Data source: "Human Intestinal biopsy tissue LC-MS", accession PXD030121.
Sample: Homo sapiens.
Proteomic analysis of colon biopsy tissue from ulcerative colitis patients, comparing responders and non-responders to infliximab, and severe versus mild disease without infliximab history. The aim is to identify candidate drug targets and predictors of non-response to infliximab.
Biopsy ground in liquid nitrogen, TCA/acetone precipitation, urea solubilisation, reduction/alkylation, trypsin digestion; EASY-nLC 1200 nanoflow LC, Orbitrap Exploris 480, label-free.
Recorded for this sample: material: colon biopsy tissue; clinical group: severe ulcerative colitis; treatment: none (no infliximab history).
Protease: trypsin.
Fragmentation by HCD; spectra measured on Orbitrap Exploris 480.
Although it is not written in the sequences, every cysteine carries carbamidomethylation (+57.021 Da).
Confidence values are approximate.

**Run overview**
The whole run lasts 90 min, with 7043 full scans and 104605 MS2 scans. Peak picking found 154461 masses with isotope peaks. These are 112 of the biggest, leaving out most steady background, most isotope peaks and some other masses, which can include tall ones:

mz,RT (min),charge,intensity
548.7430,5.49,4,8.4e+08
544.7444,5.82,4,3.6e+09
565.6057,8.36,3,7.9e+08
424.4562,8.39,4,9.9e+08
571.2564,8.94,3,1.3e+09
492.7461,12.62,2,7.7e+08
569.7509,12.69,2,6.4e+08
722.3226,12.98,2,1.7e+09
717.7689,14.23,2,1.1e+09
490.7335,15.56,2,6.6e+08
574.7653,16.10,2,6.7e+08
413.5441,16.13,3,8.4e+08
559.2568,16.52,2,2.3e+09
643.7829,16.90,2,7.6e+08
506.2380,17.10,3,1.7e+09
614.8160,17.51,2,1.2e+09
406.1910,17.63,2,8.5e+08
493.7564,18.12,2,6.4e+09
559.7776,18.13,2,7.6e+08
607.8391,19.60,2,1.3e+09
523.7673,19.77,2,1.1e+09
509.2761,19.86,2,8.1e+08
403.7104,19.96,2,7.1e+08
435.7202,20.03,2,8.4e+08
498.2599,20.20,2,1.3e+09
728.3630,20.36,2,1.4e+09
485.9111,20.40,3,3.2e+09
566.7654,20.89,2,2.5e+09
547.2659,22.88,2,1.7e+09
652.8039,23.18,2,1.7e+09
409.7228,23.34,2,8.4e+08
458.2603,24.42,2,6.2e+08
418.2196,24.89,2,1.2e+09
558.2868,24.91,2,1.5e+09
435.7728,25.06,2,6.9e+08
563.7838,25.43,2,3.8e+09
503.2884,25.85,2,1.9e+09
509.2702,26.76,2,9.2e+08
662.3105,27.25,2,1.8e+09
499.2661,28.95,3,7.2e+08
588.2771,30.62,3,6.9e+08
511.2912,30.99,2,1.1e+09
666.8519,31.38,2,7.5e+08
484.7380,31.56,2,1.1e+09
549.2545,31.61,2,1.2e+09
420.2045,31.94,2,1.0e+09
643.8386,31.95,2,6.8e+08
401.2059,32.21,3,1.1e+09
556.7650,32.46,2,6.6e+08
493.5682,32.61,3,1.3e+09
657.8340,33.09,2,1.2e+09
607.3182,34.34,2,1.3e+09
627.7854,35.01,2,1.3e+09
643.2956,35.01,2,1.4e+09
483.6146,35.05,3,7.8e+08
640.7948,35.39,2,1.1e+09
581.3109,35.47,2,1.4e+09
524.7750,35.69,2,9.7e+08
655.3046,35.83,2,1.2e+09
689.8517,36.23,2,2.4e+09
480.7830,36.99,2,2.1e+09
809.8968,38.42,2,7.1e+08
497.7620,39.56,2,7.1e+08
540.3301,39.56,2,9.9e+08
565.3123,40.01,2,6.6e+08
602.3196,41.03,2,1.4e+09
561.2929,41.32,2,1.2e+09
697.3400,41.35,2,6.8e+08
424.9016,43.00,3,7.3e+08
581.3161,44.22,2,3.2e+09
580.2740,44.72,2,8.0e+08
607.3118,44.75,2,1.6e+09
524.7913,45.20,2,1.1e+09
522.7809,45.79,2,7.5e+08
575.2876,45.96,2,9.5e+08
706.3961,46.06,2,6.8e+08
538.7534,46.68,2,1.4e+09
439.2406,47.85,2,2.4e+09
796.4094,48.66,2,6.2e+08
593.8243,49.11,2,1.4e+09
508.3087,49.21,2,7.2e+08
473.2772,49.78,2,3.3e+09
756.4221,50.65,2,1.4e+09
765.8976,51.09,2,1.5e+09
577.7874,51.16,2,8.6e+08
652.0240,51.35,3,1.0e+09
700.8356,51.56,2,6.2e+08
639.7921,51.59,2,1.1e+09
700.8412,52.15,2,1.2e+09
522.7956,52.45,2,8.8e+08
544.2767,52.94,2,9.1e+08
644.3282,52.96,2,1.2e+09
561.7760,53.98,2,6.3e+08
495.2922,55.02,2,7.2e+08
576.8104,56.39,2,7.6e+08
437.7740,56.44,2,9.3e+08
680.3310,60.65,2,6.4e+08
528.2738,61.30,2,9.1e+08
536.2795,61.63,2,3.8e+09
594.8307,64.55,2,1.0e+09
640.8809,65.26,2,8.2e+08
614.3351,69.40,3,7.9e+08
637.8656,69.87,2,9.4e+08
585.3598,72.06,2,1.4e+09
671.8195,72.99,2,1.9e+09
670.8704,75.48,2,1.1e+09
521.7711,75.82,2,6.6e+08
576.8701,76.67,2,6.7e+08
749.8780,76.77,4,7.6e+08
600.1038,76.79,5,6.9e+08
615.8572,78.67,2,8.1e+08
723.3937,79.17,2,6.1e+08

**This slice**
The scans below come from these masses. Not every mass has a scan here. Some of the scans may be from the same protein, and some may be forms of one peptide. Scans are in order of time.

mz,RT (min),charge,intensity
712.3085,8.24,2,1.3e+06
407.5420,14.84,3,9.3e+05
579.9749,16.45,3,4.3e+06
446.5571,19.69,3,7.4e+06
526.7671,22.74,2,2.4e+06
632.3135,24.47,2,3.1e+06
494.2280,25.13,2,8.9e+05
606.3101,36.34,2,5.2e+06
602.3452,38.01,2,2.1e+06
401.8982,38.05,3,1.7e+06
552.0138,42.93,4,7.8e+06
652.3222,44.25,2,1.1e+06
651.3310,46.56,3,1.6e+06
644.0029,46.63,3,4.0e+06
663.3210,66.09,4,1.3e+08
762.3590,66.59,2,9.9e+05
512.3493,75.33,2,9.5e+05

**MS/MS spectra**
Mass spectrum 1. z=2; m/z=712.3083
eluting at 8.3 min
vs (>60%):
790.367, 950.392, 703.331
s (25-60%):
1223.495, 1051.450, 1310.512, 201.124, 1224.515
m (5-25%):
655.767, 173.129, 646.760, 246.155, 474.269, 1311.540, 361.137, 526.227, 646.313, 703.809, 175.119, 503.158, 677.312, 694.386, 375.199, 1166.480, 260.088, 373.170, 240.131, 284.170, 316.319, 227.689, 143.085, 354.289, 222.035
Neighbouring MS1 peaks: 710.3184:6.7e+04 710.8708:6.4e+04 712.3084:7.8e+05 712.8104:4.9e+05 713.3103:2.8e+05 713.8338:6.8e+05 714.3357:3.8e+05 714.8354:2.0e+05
Sequences that fit: {"ISGDTCSGGDVEAR": "99%"}
Protein: Sortilin-related receptor (SORL1, Q92673)
Marked peaks: y8 at 790.367, y9 at 950.392, y7 at 703.331, y12 at 1223.495, y10 at 1051.450, y13 at 1310.512, b2 at 201.124, y13++ at 655.767, a2 at 173.129, y13-H2O++ at 646.760, y2 at 246.155, y4 at 474.269, internal SGDT at 361.137, y10++ at 526.227, y6 at 646.313, precursor-NH3++ at 703.809, y1 at 175.119, y3 at 375.199, y11 at 1166.480, internal SGD at 260.088, b4 at 373.170, b3-H2O at 240.131

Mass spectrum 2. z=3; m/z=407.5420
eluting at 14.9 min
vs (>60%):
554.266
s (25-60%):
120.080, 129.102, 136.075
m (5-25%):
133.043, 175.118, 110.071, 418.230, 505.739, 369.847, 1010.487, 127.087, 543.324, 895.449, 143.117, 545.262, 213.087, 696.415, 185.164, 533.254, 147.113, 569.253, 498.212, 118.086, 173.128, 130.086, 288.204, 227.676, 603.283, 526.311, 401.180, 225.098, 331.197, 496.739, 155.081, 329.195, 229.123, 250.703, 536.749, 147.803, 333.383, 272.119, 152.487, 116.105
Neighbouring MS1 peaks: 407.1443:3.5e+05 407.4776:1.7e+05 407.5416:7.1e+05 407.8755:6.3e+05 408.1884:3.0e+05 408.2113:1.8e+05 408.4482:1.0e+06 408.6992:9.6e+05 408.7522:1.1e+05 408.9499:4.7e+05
Sequences that fit: {"LPDSFKDSPSK": "99%"}
Protein: Stomatin (STOM, P27105)
Marked peaks: y10++ at 554.266, F immonium at 120.080, y1-H2O at 129.102, y4 at 418.230, y9++ at 505.739, y10+++ at 369.847, y9 at 1010.487, y8 at 895.449, y10-H2O++ at 545.262, y5 at 533.254, y1 at 147.113, y1-NH3 at 130.086, y3 at 331.197, y9-H2O++ at 496.739

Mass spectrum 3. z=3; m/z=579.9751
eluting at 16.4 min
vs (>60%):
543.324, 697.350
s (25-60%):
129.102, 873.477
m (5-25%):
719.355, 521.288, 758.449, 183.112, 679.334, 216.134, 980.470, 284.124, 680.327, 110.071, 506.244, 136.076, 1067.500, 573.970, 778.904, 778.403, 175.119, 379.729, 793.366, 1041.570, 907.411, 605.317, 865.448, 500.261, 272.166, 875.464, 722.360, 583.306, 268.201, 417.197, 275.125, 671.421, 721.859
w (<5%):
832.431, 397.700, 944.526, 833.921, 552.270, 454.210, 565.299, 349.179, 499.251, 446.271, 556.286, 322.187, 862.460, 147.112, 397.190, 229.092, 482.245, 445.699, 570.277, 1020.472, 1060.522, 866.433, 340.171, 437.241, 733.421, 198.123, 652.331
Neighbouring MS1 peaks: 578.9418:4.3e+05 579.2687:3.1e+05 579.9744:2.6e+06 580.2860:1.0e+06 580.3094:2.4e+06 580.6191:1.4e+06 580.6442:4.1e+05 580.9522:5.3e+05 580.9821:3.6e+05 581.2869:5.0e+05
Sequences that fit: {"QHQMQLVDSIVRQR": "90%"}
Protein: Nucleoprotein TPR (TPR, P12270)
Marked peaks: y9++ at 543.324, y7 at 873.477, y6 at 758.449, b8 at 980.470, H immonium at 110.071, b9 at 1067.500, precursor-H2O+++ at 573.970, y1 at 175.119, y6++ at 379.729, b7 at 865.448, y5 at 671.421, y7++ at 437.241

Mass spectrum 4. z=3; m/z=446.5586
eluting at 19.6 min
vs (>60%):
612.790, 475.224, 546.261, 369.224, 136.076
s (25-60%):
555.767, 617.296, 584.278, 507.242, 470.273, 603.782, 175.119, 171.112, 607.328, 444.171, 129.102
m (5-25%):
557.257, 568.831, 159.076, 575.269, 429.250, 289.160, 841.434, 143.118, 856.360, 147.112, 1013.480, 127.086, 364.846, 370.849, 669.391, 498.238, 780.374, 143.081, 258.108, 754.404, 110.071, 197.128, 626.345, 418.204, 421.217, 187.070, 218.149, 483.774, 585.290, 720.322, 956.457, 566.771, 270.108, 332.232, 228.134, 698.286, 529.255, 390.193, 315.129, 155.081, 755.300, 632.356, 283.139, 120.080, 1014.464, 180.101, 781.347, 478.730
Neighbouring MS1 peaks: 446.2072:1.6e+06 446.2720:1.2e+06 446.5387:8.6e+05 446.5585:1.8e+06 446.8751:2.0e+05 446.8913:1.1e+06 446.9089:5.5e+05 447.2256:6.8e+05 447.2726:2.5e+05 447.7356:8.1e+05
Sequences that fit: {"LGGPGDSFHTPPR": "99%"}
Protein: Alpha-L-iduronidase (IDUA, P35475)
Marked peaks: y12++ at 612.790, y3 at 369.224, y10++ at 555.767, y9++ at 507.242, y4 at 470.273, y12-H2O++ at 603.782, y1 at 175.119, b2 at 171.112, y5 at 607.328, y11-H2O++ at 575.269, y7 at 841.434, a2 at 143.118, y9 at 1013.480, internal GP-CO at 127.086, y10+++ at 370.849, y9-H2O++ at 498.238, y6 at 754.404, H immonium at 110.071, y7++ at 421.217, y8 at 956.457, internal PGD at 270.108, b3 at 228.134, internal GP at 155.081, F immonium at 120.080, y8++ at 478.730
Likely also present: DAQELYAAGENR (3+, m/z 446.21): b2 at 187.070, y2 at 289.160, b3 at 315.129, y3 at 418.204, b4 at 444.171, y4 at 475.224, y5 at 546.261, b5 at 557.257, y6 at 617.296, b6 at 720.322

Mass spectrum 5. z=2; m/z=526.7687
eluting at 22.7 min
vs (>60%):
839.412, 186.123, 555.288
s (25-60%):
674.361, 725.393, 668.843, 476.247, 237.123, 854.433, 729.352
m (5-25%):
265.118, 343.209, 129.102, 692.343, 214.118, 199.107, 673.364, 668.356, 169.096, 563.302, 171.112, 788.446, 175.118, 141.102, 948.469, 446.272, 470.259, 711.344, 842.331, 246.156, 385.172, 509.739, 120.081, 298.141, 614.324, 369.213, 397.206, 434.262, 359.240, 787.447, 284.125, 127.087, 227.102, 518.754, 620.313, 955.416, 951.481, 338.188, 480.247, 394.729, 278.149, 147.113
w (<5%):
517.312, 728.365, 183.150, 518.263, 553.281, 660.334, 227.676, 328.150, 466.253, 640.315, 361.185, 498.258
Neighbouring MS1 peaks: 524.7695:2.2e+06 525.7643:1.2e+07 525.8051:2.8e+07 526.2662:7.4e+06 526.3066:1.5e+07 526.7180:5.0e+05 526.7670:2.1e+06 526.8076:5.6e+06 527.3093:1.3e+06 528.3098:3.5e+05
Sequences that fit: {"TPEGLPDAPR": "99%"}
Protein: Sortilin-related receptor (SORL1, Q92673)
Marked peaks: y5 at 555.288, y7 at 725.393, y9++ at 476.247, y8 at 854.433, y3 at 343.209, b2 at 199.107, a2 at 171.112, y1 at 175.118, a5 at 470.259, b4 at 385.172, internal PEGL at 397.206, internal PEG at 284.125, y9 at 951.481, b5-H2O at 480.247, y5++ at 278.149, precursor-NH3++ at 518.263, b3 at 328.150, b5 at 498.258

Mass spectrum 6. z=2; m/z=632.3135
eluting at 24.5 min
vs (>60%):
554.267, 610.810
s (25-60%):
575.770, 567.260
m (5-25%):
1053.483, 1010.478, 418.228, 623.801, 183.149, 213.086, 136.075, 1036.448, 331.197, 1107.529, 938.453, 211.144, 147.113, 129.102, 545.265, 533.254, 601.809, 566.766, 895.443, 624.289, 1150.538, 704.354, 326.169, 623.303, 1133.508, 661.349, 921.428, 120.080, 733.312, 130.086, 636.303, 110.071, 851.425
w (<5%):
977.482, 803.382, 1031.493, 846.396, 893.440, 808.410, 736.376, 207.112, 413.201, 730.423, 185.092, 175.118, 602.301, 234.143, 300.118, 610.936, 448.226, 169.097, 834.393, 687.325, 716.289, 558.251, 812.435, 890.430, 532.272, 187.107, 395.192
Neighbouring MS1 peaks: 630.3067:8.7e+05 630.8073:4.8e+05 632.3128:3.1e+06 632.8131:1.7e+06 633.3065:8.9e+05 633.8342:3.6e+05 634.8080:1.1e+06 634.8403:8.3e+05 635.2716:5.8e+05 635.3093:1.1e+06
Against scan 2, the neutral mass is about 43.01 Da heavier. Recurring here: scan 2's y1, y3, y4 and y5. Shifted by that mass, divided by the ion's charge: scan 2's y8 to 938.453, y9 to 1053.483, y10++ to 575.770.
Sequences that fit: {"LPDSFK[+43.0058]DSPSK": "90%"}
Protein: Stomatin (STOM, P27105)
Marked peaks: y10++ at 575.770, y10-NH3++ at 567.260, y9 at 1053.483, y4 at 418.228, precursor-NH3++ at 623.801, a2 at 183.149, internal PD at 213.086, y9-NH3 at 1036.448, y3 at 331.197, y8 at 938.453, b2 at 211.144, y1 at 147.113, y1-H2O at 129.102, y5 at 533.254, y10-H2O++ at 566.766, y10 at 1150.538, y6 at 704.354, b3 at 326.169, precursor-H2O++ at 623.303, y10-NH3 at 1133.508, y8-NH3 at 921.428, F immonium at 120.080, internal PDSFK[+43.0058]D at 733.312, y1-NH3 at 130.086, y7 at 851.425, b7 at 846.396, b4 at 413.201, internal SP at 185.092, y2 at 234.143, internal PDS at 300.118, y7-NH3 at 834.393, y6-NH3 at 687.325, b4-H2O at 395.192

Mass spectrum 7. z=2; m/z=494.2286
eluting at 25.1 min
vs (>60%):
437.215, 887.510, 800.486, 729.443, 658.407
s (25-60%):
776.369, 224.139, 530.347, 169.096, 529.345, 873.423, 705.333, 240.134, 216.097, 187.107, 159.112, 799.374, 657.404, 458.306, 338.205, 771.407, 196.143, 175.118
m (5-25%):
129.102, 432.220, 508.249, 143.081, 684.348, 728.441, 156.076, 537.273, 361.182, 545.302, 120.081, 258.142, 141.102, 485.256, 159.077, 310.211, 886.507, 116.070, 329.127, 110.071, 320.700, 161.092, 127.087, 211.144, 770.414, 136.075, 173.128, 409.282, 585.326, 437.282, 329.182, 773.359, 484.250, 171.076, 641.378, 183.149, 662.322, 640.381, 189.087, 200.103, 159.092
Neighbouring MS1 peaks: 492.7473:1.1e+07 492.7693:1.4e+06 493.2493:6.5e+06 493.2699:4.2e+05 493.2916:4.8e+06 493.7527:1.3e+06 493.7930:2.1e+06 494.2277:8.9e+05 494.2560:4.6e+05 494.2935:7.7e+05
Sequences that fit: {"STDFFQSR": "90%"}
Protein: Sortilin-related receptor (SORL1, Q92673)
Marked peaks: y6 at 799.374, y1 at 175.118, y5 at 684.348, y4 at 537.273, F immonium at 120.081, a2 at 161.092, b2-H2O at 171.076, b2 at 189.087
Likely also present: IPACIAGER (2+, m/z 493.75): b2 at 211.144, y3 at 361.182, y4 at 432.220, y5 at 545.302, y6 at 705.333, y7 at 776.369, y8 at 873.423

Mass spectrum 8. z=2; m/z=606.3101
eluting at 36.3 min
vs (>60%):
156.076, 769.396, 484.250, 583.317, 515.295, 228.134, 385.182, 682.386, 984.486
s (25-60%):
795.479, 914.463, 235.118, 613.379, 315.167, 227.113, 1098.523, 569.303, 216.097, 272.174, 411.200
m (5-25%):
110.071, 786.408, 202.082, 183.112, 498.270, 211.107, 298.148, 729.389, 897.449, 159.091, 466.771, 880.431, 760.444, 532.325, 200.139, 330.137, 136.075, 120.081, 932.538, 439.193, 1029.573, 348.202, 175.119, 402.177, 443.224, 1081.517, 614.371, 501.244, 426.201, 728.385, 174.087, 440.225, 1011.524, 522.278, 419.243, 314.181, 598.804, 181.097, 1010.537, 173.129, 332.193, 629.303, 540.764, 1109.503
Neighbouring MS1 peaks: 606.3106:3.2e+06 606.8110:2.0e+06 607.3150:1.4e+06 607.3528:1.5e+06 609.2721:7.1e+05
Sequences that fit: {"NSSYFPGK[+43.0058]LR": "40%"}
Protein: Band 3 anion transport protein (SLC4A1, P02730), if the peptide is right
Marked peaks: y5 at 613.379, b2 at 202.082, y6 at 760.444, Y immonium at 136.075, F immonium at 120.081, y1 at 175.119, a2 at 174.087, y8 at 1010.537

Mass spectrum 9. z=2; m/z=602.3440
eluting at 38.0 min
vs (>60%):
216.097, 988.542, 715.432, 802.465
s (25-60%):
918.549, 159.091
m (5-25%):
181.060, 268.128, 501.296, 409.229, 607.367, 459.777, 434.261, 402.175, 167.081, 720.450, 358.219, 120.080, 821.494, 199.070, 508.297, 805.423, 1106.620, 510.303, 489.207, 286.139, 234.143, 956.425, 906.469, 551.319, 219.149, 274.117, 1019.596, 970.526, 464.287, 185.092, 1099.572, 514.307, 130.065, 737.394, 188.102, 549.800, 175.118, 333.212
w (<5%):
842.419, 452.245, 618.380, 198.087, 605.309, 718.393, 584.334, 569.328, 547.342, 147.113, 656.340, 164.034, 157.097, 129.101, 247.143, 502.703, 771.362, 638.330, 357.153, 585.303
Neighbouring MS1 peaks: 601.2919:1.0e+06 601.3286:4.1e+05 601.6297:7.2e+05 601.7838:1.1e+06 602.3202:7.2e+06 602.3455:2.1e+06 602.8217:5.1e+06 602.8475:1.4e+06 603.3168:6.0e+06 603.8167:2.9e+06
Sequences that fit: {"PSTPTLVVPHR": "99%"}
Protein: Nucleoprotein TPR (TPR, P12270)
Marked peaks: y8 at 918.549, b3-H2O at 268.128, y9-H2O++ at 501.296, y3 at 409.229, y5 at 607.367, y8++ at 459.777, b2-H2O at 167.081, y6 at 720.450, y7 at 821.494, y4 at 508.297, y10 at 1106.620, y9++ at 510.303, b3 at 286.139, y9 at 1019.596, b2 at 185.092, y1 at 175.118, a2 at 157.097

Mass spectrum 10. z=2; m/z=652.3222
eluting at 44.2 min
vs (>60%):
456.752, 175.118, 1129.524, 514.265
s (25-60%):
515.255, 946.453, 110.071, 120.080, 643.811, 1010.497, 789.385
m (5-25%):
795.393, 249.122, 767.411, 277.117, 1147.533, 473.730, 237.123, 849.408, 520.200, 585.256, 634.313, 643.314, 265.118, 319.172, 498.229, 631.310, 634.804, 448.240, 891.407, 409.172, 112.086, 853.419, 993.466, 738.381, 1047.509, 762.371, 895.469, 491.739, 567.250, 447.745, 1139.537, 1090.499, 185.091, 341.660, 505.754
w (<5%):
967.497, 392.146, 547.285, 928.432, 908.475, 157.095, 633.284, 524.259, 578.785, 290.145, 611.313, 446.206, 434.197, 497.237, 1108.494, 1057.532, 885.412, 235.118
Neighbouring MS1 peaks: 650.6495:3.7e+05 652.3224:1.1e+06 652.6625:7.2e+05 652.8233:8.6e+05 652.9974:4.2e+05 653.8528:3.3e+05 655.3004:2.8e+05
Sequences that fit: {"FEDQIRPQDR": "99%"}
Protein: Band 3 anion transport protein (SLC4A1, P02730)
Marked peaks: y7++ at 456.752, y1 at 175.118, b9 at 1129.524, y8++ at 514.265, y4 at 515.255, F immonium at 120.080, precursor-NH3++ at 643.811, y8-NH3 at 1010.497, b6 at 789.385, a2 at 249.122, y6-NH3 at 767.411, b2 at 277.117, b4 at 520.200, precursor-H2O++ at 643.314, y4-NH3 at 498.229, y7-NH3++ at 448.240, R-NH3 immonium at 112.086, y7-NH3 at 895.469, y7-H2O++ at 447.745, y9-NH3 at 1139.537, y8-NH3++ at 505.754, b3 at 392.146, b5 at 633.284, y9++ at 578.785, y2 at 290.145

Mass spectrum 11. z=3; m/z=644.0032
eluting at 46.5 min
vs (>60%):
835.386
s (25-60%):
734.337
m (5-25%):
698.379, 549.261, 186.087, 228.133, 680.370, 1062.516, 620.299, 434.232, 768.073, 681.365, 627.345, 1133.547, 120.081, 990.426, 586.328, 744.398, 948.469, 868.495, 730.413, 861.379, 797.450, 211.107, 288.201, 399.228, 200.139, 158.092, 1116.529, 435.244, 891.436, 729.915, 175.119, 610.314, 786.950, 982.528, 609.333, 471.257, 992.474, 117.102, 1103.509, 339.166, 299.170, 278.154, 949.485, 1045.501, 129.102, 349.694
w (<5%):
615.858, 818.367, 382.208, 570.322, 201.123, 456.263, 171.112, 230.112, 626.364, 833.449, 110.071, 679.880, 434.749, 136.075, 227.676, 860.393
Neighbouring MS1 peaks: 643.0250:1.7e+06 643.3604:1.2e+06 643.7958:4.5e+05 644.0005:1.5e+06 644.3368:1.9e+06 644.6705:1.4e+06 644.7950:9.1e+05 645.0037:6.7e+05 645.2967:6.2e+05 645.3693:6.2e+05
Sequences that fit: {"VQNATLAVANITNADSATR": "99%"}
Protein: Stomatin (STOM, P27105)
Marked peaks: y8 at 835.386, y7 at 734.337, b7 at 698.379, y5 at 549.261, internal NA at 186.087, b2 at 228.133, b7-H2O at 680.370, y10 at 1062.516, y6 at 620.299, y4 at 434.232, b6 at 627.345, y11 at 1133.547, y9 at 948.469, b9 at 868.495, b8 at 797.450, b2-NH3 at 211.107, a2 at 200.139, y1-NH3 at 158.092, y11-NH3 at 1116.529, y1 at 175.119, b6-NH3 at 610.314, b10 at 982.528, b6-H2O at 609.333, internal ANI at 299.170, y10-NH3 at 1045.501, y8-NH3 at 818.367, internal AV at 171.112

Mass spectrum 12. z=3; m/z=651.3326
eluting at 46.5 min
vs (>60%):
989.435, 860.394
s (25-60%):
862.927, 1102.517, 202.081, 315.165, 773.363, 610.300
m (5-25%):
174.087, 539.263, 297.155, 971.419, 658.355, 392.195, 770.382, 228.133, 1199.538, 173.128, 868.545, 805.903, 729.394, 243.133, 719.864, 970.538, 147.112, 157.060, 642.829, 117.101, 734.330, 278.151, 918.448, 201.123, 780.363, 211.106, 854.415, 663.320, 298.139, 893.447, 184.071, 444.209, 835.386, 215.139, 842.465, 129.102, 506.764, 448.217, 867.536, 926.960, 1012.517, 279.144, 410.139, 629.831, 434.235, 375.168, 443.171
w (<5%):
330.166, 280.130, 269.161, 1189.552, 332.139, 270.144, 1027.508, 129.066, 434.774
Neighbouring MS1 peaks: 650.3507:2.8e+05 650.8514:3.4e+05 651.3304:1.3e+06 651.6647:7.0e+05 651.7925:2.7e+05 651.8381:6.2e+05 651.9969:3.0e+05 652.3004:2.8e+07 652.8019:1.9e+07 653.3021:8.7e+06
Sequences that fit: unidentified

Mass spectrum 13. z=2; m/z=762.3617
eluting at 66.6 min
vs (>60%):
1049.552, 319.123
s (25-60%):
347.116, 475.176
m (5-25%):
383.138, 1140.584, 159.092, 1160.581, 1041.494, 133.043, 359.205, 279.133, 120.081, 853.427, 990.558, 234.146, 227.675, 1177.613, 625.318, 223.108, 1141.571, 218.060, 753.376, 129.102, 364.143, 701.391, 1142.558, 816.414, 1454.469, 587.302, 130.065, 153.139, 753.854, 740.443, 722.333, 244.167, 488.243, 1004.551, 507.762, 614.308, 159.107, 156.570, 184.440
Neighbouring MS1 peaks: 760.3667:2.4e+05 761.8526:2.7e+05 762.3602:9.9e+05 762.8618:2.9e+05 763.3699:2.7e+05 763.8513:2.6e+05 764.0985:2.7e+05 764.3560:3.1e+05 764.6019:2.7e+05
Sequences that fit: {"CWQPVIDYIDSK": "85%"}
Protein: Septin-7 (SEPTIN7, Q16181)
Marked peaks: y9 at 1049.552, a2 at 319.123, b2 at 347.116, b3 at 475.176, W immonium at 159.092, y10-NH3 at 1160.581, a1 at 133.043, y7 at 853.427, y2 at 234.146, y10 at 1177.613, y5 at 625.318, y1-H2O at 129.102, internal PVIDYI at 701.391, precursor-NH3++ at 753.854, y6-H2O at 722.333

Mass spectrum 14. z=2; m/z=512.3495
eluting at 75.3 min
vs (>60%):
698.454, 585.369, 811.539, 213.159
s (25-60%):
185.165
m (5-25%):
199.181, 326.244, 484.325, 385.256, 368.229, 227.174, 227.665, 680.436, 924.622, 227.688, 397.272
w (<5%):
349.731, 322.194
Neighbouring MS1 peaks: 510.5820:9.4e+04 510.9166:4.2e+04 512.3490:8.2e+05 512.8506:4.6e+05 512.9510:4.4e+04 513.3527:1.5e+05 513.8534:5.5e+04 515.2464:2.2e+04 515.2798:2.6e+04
Sequences that fit: {"VLILTVPLR": "99%"}
Protein: Band 3 anion transport protein (SLC4A1, P02730)
Marked peaks: y6 at 698.454, y5 at 585.369, y7 at 811.539, b2 at 213.159, a2 at 185.165, internal LI-CO at 199.181, b3 at 326.244, y4 at 484.325, y3 at 385.256, y3-NH3 at 368.229, internal LI at 227.174, y8 at 924.622, y7-H2O++ at 397.272, y6++ at 349.731

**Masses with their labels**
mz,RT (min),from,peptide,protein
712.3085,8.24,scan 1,ISGDTCSGGDVEAR,SORL1
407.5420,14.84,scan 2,LPDSFKDSPSK,STOM
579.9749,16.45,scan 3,QHQMQLVDSIVRQR,TPR
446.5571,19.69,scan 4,LGGPGDSFHTPPR,IDUA
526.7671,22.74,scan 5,TPEGLPDAPR,SORL1
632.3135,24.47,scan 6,LPDSFK[+43.0058]DSPSK,STOM
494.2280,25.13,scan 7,STDFFQSR,SORL1
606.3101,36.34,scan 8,NSSYFPGK[+43.0058]LR (only a guess),"SLC4A1, if the peptide is right"
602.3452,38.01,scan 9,PSTPTLVVPHR,TPR
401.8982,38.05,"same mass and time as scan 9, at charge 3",PSTPTLVVPHR,TPR
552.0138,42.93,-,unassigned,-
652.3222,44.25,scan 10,FEDQIRPQDR,SLC4A1
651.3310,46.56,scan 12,unassigned,-
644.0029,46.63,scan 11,VQNATLAVANITNADSATR,STOM
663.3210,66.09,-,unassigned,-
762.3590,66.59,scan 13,CWQPVIDYIDSK,SEPTIN7
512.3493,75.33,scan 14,VLILTVPLR,SLC4A1

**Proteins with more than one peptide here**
- Scans 1, 5 and 7: 3 peptides of Sortilin-related receptor (SORL1, Q92673). These scans cover residues 280-287, 731-744 and 1646-1655 of its 2214 residues.
- Scans 2, 6 and 11: 2 peptides of Stomatin (STOM, P27105). These scans cover residues 15-25 and 126-144 of its 288 residues.
- Scans 3 and 9: 2 peptides of Nucleoprotein TPR (TPR, P12270). These scans cover residues 598-611 and 2135-2145 of its 2363 residues.
- Scans 10 and 14: 2 peptides of Band 3 anion transport protein (SLC4A1, P02730). These scans cover residues 141-150 and 862-870 of its 911 residues. Scan 8 may belong here too.